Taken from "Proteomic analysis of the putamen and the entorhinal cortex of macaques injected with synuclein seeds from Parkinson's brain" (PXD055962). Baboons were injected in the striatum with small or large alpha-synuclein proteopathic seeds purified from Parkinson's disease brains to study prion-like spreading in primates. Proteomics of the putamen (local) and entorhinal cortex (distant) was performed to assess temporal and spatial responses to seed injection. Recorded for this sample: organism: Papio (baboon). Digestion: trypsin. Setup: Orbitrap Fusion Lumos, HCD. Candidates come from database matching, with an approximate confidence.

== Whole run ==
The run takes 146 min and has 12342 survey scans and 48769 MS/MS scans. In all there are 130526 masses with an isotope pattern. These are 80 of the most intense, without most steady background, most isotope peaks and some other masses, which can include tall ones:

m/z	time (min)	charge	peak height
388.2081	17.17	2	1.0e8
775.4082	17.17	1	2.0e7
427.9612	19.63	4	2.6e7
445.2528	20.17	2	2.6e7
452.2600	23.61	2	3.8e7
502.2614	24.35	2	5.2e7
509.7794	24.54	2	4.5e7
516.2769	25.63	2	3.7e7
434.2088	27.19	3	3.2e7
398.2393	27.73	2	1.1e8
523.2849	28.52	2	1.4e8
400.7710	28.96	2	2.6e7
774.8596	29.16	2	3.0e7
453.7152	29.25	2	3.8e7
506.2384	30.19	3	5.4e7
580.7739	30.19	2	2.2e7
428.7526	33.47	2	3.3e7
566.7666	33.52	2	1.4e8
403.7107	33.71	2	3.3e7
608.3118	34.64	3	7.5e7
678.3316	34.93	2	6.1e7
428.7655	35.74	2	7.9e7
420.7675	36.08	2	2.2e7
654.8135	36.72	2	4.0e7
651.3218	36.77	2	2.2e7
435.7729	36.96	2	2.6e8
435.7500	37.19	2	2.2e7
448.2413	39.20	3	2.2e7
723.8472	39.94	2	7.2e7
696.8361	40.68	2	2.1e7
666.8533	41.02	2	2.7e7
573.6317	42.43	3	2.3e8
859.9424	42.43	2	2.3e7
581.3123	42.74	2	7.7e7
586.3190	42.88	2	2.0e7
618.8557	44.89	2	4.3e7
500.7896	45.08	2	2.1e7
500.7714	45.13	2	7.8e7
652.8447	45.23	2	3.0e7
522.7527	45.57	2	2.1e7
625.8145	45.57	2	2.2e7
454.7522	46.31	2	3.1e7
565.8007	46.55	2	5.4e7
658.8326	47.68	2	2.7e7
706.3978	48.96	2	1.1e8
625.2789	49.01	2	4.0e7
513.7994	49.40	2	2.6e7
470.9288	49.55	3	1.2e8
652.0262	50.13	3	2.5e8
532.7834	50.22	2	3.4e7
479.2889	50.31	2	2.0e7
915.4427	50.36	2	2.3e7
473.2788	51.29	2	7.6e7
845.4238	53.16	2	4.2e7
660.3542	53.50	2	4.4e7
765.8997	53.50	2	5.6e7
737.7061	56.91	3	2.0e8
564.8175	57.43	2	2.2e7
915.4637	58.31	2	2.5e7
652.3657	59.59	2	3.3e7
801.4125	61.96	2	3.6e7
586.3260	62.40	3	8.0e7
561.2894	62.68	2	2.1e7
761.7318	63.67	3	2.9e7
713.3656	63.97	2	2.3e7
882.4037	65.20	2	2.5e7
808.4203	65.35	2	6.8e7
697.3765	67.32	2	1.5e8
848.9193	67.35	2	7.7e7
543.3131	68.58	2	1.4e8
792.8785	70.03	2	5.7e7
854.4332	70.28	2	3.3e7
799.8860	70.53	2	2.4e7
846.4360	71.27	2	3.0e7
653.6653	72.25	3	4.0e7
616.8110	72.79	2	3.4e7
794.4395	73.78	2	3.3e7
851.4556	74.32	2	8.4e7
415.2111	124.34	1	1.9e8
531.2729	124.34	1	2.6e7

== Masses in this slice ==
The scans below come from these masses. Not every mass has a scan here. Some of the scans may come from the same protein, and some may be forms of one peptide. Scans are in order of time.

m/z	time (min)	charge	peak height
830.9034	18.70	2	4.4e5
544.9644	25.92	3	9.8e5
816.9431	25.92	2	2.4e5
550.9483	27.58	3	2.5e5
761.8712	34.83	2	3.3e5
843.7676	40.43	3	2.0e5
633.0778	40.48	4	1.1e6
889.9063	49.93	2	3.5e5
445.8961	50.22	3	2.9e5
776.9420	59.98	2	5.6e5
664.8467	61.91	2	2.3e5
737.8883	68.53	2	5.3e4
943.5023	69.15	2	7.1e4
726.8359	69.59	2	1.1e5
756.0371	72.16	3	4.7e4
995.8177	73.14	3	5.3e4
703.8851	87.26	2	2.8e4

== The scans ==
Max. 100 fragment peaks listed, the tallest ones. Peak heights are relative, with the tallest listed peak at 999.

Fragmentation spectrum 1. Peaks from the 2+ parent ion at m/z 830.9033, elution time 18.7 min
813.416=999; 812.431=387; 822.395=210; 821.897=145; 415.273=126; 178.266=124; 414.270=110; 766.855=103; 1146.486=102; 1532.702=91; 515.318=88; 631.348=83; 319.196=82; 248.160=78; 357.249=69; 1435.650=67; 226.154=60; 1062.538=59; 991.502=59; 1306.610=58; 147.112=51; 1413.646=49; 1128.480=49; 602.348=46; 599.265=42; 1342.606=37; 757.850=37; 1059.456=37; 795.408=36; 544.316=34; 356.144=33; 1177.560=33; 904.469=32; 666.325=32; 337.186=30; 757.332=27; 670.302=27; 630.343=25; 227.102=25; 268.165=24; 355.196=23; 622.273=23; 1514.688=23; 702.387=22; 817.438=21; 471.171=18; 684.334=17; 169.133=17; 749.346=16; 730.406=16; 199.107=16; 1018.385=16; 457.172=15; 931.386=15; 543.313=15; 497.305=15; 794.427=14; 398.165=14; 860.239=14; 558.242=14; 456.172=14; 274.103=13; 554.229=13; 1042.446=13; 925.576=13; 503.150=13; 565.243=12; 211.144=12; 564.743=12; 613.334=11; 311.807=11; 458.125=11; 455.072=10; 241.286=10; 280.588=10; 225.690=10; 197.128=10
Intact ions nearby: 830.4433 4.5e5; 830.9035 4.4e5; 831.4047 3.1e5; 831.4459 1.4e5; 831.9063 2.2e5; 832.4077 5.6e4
Hits:
* KPEEDASSSQSPVATK (0.99)
From: Reticulon (RTN1, A0A096NVF6, Papio anubis)
Marked peaks:
m/z 822.395: precursor-NH3++
m/z 821.897: precursor-H2O++
m/z 766.855: y15++
m/z 1146.486: b11
m/z 1532.702: y15
m/z 515.318: y5
m/z 319.196: y3
m/z 248.160: y2
m/z 1435.650: y14
m/z 226.154: b2
m/z 1062.538: y11
m/z 991.502: y10
m/z 1306.610: y13
m/z 147.112: y1
m/z 1413.646: b14
m/z 1128.480: b11-H2O
m/z 602.348: y6
m/z 599.265: b5
m/z 1342.606: b13
m/z 757.850: b15++
m/z 1059.456: b10
m/z 356.144: PEE internal
m/z 1177.560: y12
m/z 904.469: y9
m/z 337.186: b3-H2O
m/z 757.332: b7
m/z 670.302: b6
m/z 227.102: PE internal
m/z 268.165: PVA internal
m/z 355.196: b3
m/z 622.273: b12++
m/z 1514.688: b15
m/z 817.438: y8
m/z 471.171: PEED internal
m/z 169.133: PV-CO internal
m/z 730.406: y7
m/z 199.107: PE-CO internal
m/z 497.305: y5-H2O
m/z 274.103: DAS internal
m/z 565.243: b11-H2O++ 13C
m/z 564.743: b11-H2O++
m/z 197.128: PV internal

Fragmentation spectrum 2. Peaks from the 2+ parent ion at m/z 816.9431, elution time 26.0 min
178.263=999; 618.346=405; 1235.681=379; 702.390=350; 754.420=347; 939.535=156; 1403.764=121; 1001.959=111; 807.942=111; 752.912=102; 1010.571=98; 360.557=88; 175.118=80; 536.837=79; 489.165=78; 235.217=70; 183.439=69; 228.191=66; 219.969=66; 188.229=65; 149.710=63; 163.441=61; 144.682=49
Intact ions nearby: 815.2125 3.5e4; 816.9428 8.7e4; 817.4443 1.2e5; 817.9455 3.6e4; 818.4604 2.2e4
Hits:
* GATPAPQAGKPSPGLGAR (0.90)
From: Reticulon (RTN1, A0A096NVF6, Papio anubis)
Marked peaks:
m/z 618.346: y13++
m/z 1235.681: y13
m/z 702.390: y15++
m/z 754.420: y8
m/z 939.535: y10
m/z 1403.764: y15
m/z 807.942: precursor-H2O++
m/z 752.912: y16++
m/z 1010.571: y11
m/z 175.118: y1

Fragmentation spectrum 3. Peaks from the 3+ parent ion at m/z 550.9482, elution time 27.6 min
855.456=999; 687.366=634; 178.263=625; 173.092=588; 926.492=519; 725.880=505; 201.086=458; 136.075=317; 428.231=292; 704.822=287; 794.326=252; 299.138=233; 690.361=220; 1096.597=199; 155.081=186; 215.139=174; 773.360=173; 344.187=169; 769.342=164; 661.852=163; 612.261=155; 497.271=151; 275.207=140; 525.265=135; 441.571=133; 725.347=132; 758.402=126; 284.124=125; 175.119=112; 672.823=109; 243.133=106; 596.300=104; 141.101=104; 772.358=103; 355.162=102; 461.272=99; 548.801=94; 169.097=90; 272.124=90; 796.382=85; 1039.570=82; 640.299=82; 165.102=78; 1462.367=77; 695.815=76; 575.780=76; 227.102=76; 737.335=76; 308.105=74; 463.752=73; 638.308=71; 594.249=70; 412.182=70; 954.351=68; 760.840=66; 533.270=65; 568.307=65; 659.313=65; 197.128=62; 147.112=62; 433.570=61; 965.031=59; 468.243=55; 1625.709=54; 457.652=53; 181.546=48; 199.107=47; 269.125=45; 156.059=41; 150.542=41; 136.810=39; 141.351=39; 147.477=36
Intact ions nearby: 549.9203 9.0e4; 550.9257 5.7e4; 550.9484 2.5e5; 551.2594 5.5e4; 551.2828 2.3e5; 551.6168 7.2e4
Hits:
* AEAGPEGIAPAPEGEKK (0.99)
From: Hypoxia up-regulated protein 1 (HYOU1, A0A096N338, Papio anubis)
Marked peaks:
m/z 855.456: y8
m/z 687.366: y6
m/z 173.092: a2
m/z 926.492: y9
m/z 725.880: y15++
m/z 201.086: b2
m/z 428.231: y8++
m/z 690.361: y14++
m/z 1096.597: y11
m/z 155.081: GP internal
m/z 344.187: y6++
m/z 661.852: y13++
m/z 612.261: b7
m/z 275.207: y2
m/z 725.347: b8
m/z 758.402: y7
m/z 284.124: GPE internal
m/z 141.101: AP-CO internal
m/z 355.162: EAGP internal
m/z 461.272: y4
m/z 548.801: y11++
m/z 169.097: AP internal
m/z 272.124: b3
m/z 796.382: b9
m/z 1039.570: y10
m/z 227.102: PE internal
m/z 463.752: y9++
m/z 594.249: b7-H2O
m/z 147.112: y1
m/z 468.243: PEGIA internal
m/z 199.107: PE-CO internal

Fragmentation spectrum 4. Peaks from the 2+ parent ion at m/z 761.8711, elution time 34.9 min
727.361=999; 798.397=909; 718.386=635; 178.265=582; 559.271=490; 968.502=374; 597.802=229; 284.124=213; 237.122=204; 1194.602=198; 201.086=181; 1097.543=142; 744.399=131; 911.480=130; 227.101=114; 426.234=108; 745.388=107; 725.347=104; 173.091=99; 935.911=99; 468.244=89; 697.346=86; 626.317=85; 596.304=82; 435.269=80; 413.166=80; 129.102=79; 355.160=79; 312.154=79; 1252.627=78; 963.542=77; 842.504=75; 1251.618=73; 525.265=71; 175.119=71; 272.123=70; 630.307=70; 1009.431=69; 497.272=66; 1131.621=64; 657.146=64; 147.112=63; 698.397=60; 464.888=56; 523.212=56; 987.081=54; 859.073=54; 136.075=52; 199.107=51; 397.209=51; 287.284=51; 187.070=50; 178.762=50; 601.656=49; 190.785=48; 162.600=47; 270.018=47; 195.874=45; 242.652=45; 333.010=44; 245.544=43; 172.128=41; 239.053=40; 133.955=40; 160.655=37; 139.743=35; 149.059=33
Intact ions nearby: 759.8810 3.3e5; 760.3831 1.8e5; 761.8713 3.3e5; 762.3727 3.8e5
Against scan 3, this peptide measures about 128.10 Da lighter. Shared peaks include scan 3's b2, b3, b8 and y1. Moved by the same mass: scan 3's y6 to 559.271 (y5 here), y7 to 630.307 (y6 here), y8 to 727.361 (y7 here), y9 to 798.397 (y8 here), y10 to 911.480 (y9 here).
Hits:
* AEAGPEGIAPAPEGEK (0.99)
From: Hypoxia up-regulated protein 1 (HYOU1, A0A096N338, Papio anubis)
Marked peaks:
m/z 727.361: y7
m/z 798.397: y8
m/z 559.271: y5
m/z 968.502: y10
m/z 597.802: y12++
m/z 284.124: GPE internal
m/z 1194.602: y12
m/z 201.086: b2
m/z 1097.543: y11
m/z 911.480: y9
m/z 227.101: PE internal
m/z 725.347: b8
m/z 173.091: a2
m/z 468.244: PEGIA internal
m/z 697.346: a8
m/z 626.317: y13++
m/z 413.166: PEGE internal
m/z 129.102: y1-H2O
m/z 355.160: EAGP internal
m/z 1252.627: y13 13C
m/z 1251.618: y13
m/z 272.123: b3
m/z 630.307: y6
m/z 147.112: y1
m/z 199.107: PE-CO internal
m/z 397.209: PEGI internal
m/z 187.070: EG internal

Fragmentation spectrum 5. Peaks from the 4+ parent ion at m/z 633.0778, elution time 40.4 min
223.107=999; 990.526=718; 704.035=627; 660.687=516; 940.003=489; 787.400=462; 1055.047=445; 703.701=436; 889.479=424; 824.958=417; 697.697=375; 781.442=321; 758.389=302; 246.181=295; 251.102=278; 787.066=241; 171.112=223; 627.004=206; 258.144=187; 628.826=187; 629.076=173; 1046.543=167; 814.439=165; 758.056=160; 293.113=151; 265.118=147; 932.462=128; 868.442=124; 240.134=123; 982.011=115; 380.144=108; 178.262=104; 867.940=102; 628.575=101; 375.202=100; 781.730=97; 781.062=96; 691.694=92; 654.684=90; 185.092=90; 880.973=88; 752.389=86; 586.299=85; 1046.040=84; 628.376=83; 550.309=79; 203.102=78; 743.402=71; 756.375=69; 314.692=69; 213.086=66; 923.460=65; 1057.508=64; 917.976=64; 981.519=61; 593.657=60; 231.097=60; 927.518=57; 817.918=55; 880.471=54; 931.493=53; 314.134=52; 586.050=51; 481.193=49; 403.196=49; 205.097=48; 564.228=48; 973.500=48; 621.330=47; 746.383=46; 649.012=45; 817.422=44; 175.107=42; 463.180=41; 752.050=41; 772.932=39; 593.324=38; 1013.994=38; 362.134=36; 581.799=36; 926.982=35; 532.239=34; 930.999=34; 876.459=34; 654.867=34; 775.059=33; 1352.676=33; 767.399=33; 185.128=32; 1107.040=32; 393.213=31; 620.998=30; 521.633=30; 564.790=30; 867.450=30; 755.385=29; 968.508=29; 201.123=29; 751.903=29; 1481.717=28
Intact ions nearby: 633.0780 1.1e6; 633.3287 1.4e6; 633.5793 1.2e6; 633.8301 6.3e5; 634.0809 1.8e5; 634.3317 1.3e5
Hits:
* GLSYETTESPRPVGQLADRPEVK (0.99)
From: Reticulon (RTN1, A0A096NVF6, Papio anubis)
Marked peaks:
m/z 223.107: SY-CO internal
m/z 990.526: y18++
m/z 704.035: y19+++ 13C
m/z 660.687: y18+++
m/z 940.003: y17++
m/z 787.400: y21+++ 13C
m/z 1055.047: y19++
m/z 703.701: y19+++
m/z 889.479: y16++
m/z 824.958: y15++
m/z 781.442: y14++
m/z 758.389: y20+++ 13C
m/z 246.181: y2
m/z 251.102: SY internal
m/z 787.066: y21+++
m/z 171.112: b2
m/z 627.004: y17+++
m/z 258.144: b3
m/z 628.826: precursor-NH3++++
m/z 629.076: precursor-NH3++++ 13C
m/z 1046.543: y19-NH3++
m/z 814.439: y7
m/z 758.056: y20+++
m/z 293.113: YE internal
m/z 265.118: YE-CO internal
m/z 240.134: b3-H2O
m/z 982.011: y18-NH3++
m/z 380.144: SYE internal
m/z 628.575: precursor-H2O++++
m/z 185.092: SP internal
m/z 880.973: y16-NH3++
m/z 1046.040: y19-H2O++
m/z 628.376: y5
m/z 550.309: y15+++
m/z 203.102: TT internal
m/z 743.402: y6
m/z 314.692: y5++
m/z 213.086: ET-H2O internal
m/z 981.519: y18-H2O++
m/z 593.657: y16+++ 13C
m/z 231.097: ET internal
m/z 927.518: y8
m/z 880.471: y16-H2O++
m/z 931.493: y17-NH3++
m/z 314.134: ESP internal
m/z 481.193: SYET internal
m/z 403.196: b4-H2O
m/z 175.107: TT-CO internal
m/z 772.932: y14-NH3++
m/z 593.324: y16+++
m/z 362.134: SYE-H2O internal
m/z 532.239: b5-H2O
m/z 930.999: y17-H2O++
m/z 654.867: y12++
m/z 185.128: LA internal
m/z 201.123: LS internal

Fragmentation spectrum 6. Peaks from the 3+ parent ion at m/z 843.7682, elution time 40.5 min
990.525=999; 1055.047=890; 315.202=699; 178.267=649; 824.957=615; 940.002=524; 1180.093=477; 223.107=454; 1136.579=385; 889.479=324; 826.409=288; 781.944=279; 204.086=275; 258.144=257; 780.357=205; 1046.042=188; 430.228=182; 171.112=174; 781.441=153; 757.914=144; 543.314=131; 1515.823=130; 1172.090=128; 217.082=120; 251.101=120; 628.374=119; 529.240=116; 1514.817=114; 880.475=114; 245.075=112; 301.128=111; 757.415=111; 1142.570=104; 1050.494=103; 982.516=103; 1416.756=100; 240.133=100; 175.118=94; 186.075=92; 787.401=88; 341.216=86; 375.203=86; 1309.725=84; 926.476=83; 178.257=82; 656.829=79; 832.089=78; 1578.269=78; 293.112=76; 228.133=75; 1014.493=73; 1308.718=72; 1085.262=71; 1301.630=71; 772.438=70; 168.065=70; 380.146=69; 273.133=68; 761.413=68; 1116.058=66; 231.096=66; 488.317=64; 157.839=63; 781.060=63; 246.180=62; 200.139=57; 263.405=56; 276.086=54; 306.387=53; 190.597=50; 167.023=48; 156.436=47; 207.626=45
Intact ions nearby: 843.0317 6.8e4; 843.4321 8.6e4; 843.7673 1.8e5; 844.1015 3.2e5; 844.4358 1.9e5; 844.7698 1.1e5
The same neutral mass as scan 5, at another charge and at about the same time. Shared peaks include scan 5's y2, y5, y14++, y15++, y16++, y17++, y18++ and y19++.
Hits:
* GLSYETTESPRPVGQLADRPEVK (0.99)
From: Reticulon (RTN1, A0A096NVF6, Papio anubis)
Marked peaks:
m/z 990.525: y18++
m/z 1055.047: y19++
m/z 824.957: y15++
m/z 940.002: y17++
m/z 1180.093: y21++
m/z 223.107: SY-CO internal
m/z 1136.579: y20++
m/z 889.479: y16++
m/z 781.944: y14++ 13C
m/z 258.144: b3
m/z 1046.042: y19-H2O++
m/z 171.112: b2
m/z 781.441: y14++
m/z 217.082: ES internal
m/z 251.101: SY internal
m/z 628.374: y5
m/z 880.475: y16-H2O++
m/z 1142.570: b21++
m/z 240.133: b3-H2O
m/z 1309.725: y12 13C
m/z 293.112: YE internal
m/z 1308.718: y12
m/z 772.438: y14-H2O++
m/z 380.146: SYE internal
m/z 231.096: ET internal
m/z 246.180: y2

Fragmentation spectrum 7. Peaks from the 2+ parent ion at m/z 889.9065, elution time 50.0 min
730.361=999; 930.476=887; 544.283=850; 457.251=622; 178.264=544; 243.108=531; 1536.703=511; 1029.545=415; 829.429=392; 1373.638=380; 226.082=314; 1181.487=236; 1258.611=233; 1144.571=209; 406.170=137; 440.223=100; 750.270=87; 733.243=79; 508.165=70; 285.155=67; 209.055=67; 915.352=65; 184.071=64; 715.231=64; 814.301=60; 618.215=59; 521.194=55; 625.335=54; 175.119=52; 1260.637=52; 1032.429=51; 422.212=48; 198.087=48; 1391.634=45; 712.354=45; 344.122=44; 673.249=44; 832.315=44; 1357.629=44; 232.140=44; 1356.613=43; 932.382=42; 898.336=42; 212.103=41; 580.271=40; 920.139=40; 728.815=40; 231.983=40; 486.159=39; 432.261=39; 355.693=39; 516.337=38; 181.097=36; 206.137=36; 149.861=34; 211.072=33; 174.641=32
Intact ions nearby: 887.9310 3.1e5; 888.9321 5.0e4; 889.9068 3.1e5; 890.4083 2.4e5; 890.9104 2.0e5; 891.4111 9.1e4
Hits:
* NQYDNDVTVWSPQGR (0.99)
From: Proteasome subunit alpha type (PSMA1, A0A2I3LG13, Papio anubis)
Marked peaks:
m/z 730.361: y6
m/z 930.476: y8
m/z 544.283: y5
m/z 457.251: y4
m/z 243.108: b2
m/z 1536.703: y13
m/z 1029.545: y9
m/z 829.429: y7
m/z 1373.638: y12
m/z 226.082: b2-NH3
m/z 1258.611: y11
m/z 1144.571: y10
m/z 406.170: b3
m/z 440.223: y4-NH3
m/z 750.270: b6
m/z 733.243: b6-NH3
m/z 508.165: YDND internal
m/z 618.215: b5-NH3
m/z 521.194: b4
m/z 175.119: y1
m/z 1032.429: b9-NH3
m/z 712.354: y6-H2O
m/z 832.315: b7-NH3
m/z 232.140: y2
m/z 1356.613: y12-NH3

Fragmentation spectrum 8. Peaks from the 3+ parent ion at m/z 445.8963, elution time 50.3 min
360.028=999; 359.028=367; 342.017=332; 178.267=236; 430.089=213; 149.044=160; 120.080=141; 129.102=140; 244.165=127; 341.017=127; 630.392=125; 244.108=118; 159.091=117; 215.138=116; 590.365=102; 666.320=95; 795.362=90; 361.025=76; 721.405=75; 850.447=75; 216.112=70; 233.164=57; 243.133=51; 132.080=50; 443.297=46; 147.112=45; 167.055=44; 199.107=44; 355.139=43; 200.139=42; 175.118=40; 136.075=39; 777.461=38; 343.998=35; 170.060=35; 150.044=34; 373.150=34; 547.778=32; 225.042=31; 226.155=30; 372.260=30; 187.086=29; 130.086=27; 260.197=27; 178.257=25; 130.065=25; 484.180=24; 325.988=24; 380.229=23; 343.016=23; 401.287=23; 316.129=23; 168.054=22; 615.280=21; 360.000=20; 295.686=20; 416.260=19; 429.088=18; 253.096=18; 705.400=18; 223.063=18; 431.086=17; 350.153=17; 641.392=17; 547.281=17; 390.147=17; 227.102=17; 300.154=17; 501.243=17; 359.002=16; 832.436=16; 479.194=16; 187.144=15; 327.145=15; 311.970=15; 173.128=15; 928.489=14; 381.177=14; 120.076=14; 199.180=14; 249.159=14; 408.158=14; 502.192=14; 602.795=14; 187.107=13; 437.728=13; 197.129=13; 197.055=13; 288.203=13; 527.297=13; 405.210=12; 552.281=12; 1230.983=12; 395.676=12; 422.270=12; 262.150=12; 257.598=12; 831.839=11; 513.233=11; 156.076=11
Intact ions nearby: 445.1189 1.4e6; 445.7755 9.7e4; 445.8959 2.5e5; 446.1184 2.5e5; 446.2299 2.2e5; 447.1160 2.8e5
Hits:
* LEGWEMFAKPK (0.99)
From: NADH dehydrogenase [ubiquinone] 1 alpha subcomplex subunit 11 (NDUFA11, A0A0A0MU92, Papio anubis)
Marked peaks:
m/z 120.080: imm. F
m/z 129.102: y1-H2O
m/z 244.165: y2
m/z 159.091: imm. W
m/z 215.138: a2
m/z 590.365: y5
m/z 721.405: y6
m/z 850.447: y7
m/z 243.133: b2
m/z 443.297: y4
m/z 147.112: y1
m/z 226.155: y2-H2O
m/z 372.260: y3
m/z 130.086: y1-NH3
m/z 615.280: b5
m/z 295.686: y5++
m/z 547.281: y9++
m/z 300.154: b3
m/z 832.436: y7-H2O
m/z 602.795: y10-H2O++

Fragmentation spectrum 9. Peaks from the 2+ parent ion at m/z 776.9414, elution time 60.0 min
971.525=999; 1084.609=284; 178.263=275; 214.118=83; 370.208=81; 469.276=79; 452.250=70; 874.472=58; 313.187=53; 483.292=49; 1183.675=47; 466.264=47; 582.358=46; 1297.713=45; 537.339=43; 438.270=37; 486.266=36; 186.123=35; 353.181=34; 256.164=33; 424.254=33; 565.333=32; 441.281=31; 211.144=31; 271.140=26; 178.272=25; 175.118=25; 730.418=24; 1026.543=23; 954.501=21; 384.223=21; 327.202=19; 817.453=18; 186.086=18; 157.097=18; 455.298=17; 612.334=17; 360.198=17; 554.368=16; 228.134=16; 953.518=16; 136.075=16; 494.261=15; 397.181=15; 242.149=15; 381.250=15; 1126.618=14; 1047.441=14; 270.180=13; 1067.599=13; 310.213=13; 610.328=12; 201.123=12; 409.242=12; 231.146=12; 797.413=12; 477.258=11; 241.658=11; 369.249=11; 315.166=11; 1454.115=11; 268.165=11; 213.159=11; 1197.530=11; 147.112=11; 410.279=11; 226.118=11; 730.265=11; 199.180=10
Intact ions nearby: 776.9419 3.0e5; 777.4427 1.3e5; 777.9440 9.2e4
Hits:
* GVVNVLPGSGSLIGQR (0.99)
From: 10-formyltetrahydrofolate dehydrogenase (ALDH1L1, A0A096N9E1, Papio anubis)
Marked peaks:
m/z 971.525: y10
m/z 1084.609: y11
m/z 214.118: VN internal
m/z 370.208: b4
m/z 469.276: b5
m/z 452.250: b5-NH3
m/z 874.472: y9
m/z 313.187: VVN internal
m/z 1183.675: y12
m/z 582.358: b6
m/z 1297.713: y13
m/z 486.266: y10++
m/z 186.123: VN-CO internal
m/z 353.181: b4-NH3
m/z 256.164: b3
m/z 424.254: NVLP internal
m/z 565.333: b6-NH3
m/z 441.281: a5
m/z 211.144: LP internal
m/z 175.118: y1
m/z 730.418: y7
m/z 954.501: y10-NH3
m/z 327.202: NVL internal
m/z 817.453: y8
m/z 186.086: GQ internal
m/z 157.097: b2
m/z 360.198: y3
m/z 554.368: a6
m/z 953.518: y10-H2O
m/z 310.213: VLP internal
m/z 201.123: SL internal
m/z 477.258: y10-H2O++
m/z 268.165: LPG internal
m/z 213.159: VL internal

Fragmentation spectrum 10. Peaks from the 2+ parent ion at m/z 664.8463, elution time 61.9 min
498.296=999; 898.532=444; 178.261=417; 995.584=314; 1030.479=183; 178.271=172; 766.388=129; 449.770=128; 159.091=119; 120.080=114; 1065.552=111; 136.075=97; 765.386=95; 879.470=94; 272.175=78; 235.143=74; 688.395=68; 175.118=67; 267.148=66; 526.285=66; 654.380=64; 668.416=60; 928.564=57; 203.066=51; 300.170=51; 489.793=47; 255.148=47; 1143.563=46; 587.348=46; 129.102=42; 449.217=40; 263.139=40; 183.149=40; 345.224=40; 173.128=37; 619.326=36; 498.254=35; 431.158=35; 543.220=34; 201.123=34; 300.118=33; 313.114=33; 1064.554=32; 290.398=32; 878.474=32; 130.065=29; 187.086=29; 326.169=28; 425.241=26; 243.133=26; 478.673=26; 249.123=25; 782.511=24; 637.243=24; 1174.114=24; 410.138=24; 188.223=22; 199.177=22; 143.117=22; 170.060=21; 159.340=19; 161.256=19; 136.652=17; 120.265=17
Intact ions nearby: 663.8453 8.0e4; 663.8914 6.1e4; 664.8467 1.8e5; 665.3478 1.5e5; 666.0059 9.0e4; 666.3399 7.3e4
Hits:
* SDMPPLTLEGIR (0.99)
From: Acyl carrier protein (NDUFAB1, A0A096NHF4, Papio anubis)
Marked peaks:
m/z 498.296: y9++
m/z 898.532: y8
m/z 995.584: y9
m/z 449.770: y8++
m/z 688.395: y6
m/z 175.118: y1
m/z 203.066: b2
m/z 587.348: y5
m/z 345.224: y3
m/z 431.158: b4
m/z 243.133: LE internal

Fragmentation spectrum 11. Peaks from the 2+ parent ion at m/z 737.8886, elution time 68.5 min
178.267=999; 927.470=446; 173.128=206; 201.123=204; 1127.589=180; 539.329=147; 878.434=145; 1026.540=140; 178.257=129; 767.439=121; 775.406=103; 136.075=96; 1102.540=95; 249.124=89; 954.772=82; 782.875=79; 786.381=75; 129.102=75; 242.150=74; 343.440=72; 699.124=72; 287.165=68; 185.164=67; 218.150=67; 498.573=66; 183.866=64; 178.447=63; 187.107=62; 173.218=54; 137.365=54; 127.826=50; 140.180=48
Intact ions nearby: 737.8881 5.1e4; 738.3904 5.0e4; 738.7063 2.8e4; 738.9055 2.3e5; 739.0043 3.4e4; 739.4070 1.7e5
Hits:
* SIFTVC(cam)LDAPVPR (0.99)
From: Carnitine O-acetyltransferase (CRAT, A0A096P0H9, Papio anubis)
Marked peaks:
m/z 927.470: y8
m/z 173.128: a2
m/z 201.123: b2
m/z 1127.589: y10
m/z 539.329: y5
m/z 1026.540: y9
m/z 767.439: y7

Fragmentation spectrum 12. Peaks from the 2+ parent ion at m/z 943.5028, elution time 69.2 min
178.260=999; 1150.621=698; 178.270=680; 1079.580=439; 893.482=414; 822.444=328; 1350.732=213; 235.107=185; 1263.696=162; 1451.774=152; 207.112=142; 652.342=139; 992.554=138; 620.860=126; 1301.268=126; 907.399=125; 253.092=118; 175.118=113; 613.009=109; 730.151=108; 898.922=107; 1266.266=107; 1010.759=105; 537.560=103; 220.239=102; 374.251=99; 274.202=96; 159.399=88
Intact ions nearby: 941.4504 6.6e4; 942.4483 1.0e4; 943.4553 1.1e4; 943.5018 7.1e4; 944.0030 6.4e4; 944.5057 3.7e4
Hits:
* AYVTTSIASVAGLTAAAYR (0.99)
From: NADH dehydrogenase [ubiquinone] 1 alpha subcomplex subunit 11 (NDUFA11, A0A0A0MU92, Papio anubis)
Marked peaks:
m/z 1150.621: y12
m/z 1079.580: y11
m/z 893.482: y9
m/z 822.444: y8
m/z 1350.732: y14
m/z 235.107: b2
m/z 1263.696: y13
m/z 1451.774: y15
m/z 207.112: a2
m/z 652.342: y6
m/z 992.554: y10
m/z 175.118: y1

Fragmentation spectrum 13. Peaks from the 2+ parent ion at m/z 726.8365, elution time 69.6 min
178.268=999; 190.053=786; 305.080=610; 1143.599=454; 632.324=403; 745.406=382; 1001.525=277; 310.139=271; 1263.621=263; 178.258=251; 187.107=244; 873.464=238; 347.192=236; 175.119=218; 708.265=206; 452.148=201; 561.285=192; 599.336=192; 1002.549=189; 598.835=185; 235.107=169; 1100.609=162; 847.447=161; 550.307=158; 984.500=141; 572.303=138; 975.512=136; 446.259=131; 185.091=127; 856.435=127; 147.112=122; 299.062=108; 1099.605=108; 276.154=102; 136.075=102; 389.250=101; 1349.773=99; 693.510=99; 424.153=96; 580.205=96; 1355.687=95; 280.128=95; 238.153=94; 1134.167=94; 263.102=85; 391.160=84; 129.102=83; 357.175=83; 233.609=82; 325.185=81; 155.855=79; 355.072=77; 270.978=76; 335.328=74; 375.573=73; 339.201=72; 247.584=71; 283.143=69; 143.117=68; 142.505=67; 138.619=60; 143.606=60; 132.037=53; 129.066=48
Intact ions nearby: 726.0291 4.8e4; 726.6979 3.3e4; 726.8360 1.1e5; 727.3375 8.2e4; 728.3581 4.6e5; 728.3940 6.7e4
Hits:
* (ac)-M(ox)DFQQLADVAEK (0.99)
From: Maturin (A0A2I3MSR4, Papio anubis)
Marked peaks:
m/z 190.053: b1
m/z 305.080: b2
m/z 632.324: y6
m/z 745.406: y7
m/z 1001.525: y9
m/z 1263.621: y11
m/z 873.464: y8
m/z 347.192: y3
m/z 708.265: b5
m/z 452.148: b3
m/z 561.285: y5
m/z 235.107: DF-CO internal
m/z 984.500: y9-NH3
m/z 446.259: y4
m/z 856.435: y8-NH3
m/z 147.112: y1
m/z 276.154: y2
m/z 424.153: a3
m/z 580.205: b4
m/z 263.102: DF internal
m/z 391.160: DFQ internal
m/z 129.102: y1-H2O
m/z 357.175: ADVA internal

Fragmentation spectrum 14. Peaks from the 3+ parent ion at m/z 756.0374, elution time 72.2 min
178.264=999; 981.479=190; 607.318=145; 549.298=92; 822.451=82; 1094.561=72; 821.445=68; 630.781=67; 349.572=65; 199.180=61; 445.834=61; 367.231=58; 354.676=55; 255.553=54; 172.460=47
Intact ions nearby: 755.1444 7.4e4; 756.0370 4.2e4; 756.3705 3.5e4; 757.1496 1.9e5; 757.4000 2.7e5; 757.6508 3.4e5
Hits:
* EATSVLEENQALC(cam)TITSFPR (0.60)
From: Glutamate--cysteine ligase (GCLC, A0A8I5NEU0, Papio anubis), if the peptide is right
Marked peaks:
m/z 981.479: y8
m/z 607.318: y5
m/z 1094.561: y9
m/z 821.445: y7

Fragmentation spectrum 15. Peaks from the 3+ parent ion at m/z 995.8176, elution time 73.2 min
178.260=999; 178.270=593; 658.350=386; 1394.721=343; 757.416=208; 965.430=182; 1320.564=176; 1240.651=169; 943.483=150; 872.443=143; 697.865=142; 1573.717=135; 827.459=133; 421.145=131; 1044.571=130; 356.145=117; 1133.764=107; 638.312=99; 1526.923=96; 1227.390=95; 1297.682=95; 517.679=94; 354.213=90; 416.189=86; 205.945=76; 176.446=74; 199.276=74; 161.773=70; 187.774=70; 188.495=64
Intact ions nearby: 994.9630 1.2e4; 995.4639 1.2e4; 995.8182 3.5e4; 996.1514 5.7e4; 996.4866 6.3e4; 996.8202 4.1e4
Hits:
* EN(-nh3)GHVTISGSPEELGTPGPSLADVPGLESR (0.35)
From: Reticulon (RTN1, A0A096NVF6, Papio anubis), if the peptide is right
Marked peaks:
m/z 658.350: y6
m/z 1394.721: y14
m/z 757.416: y7
m/z 965.430: b10
m/z 1320.564: b13
m/z 1240.651: y12
m/z 943.483: y9
m/z 872.443: y8
m/z 697.865: y14++
m/z 1573.717: b16-H2O
m/z 421.145: b4
m/z 356.145: PEE internal

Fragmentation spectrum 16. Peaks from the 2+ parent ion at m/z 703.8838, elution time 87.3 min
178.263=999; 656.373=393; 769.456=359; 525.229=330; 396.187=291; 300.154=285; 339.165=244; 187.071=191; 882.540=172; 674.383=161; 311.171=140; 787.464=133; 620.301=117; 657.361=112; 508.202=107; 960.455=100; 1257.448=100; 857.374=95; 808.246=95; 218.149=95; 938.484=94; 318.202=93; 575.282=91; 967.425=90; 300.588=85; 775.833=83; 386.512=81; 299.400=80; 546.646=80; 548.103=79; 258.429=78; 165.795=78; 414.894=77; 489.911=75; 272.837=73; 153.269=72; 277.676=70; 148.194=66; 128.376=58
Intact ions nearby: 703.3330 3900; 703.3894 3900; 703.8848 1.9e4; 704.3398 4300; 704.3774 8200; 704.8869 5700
Hits:
* VTFNSALAQKEAK (0.90)
From: Integral membrane protein 2 (ITM2B, A0A096N2U5, Papio anubis)
Marked peaks:
m/z 656.373: y6-H2O
m/z 769.456: y7-H2O
m/z 674.383: y6
m/z 787.464: y7
m/z 620.301: b6
m/z 657.361: y6-NH3
m/z 218.149: y2

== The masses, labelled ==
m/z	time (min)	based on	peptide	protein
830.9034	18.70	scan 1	KPEEDASSSQSPVATK	RTN1
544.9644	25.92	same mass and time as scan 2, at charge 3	GATPAPQAGKPSPGLGAR	RTN1
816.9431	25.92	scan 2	GATPAPQAGKPSPGLGAR	RTN1
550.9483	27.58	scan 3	AEAGPEGIAPAPEGEKK	HYOU1
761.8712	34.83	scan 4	AEAGPEGIAPAPEGEK	HYOU1
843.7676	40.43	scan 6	GLSYETTESPRPVGQLADRPEVK	RTN1
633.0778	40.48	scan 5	GLSYETTESPRPVGQLADRPEVK	RTN1
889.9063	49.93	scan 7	NQYDNDVTVWSPQGR	PSMA1
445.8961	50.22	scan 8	LEGWEMFAKPK	NDUFA11
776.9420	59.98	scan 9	GVVNVLPGSGSLIGQR	ALDH1L1
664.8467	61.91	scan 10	SDMPPLTLEGIR	NDUFAB1
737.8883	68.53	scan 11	SIFTVC(cam)LDAPVPR	CRAT
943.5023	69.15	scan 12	AYVTTSIASVAGLTAAAYR	NDUFA11
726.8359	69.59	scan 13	(ac)-M(ox)DFQQLADVAEK	Maturin (A0A2I3MSR4)
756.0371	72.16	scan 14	EATSVLEENQALC(cam)TITSFPR (uncertain)	GCLC, if the peptide is right
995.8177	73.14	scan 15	EN(-nh3)GHVTISGSPEELGTPGPSLADVPGLESR (only a guess)	RTN1, if the peptide is right
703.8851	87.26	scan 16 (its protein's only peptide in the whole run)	VTFNSALAQKEAK	ITM2B (rests on one peptide)

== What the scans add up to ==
- Scans 1, 2, 5 and 6: 3 peptides of Reticulon (RTN1, A0A096NVF6, Papio anubis). These scans cover residues 37-54, 365-387 and 553-568 of its 776 residues. Scan 15 may belong here too.
- Scans 3 and 4: 2 peptides of Hypoxia up-regulated protein 1 (HYOU1, A0A096N338, Papio anubis). These scans cover residues 670-686 of its 1011 residues.
- Scans 8 and 12: 2 peptides of NADH dehydrogenase [ubiquinone] 1 alpha subcomplex subunit 11 (NDUFA11, A0A0A0MU92, Papio anubis). These scans cover residues 22-40 and 130-140 of its 141 residues.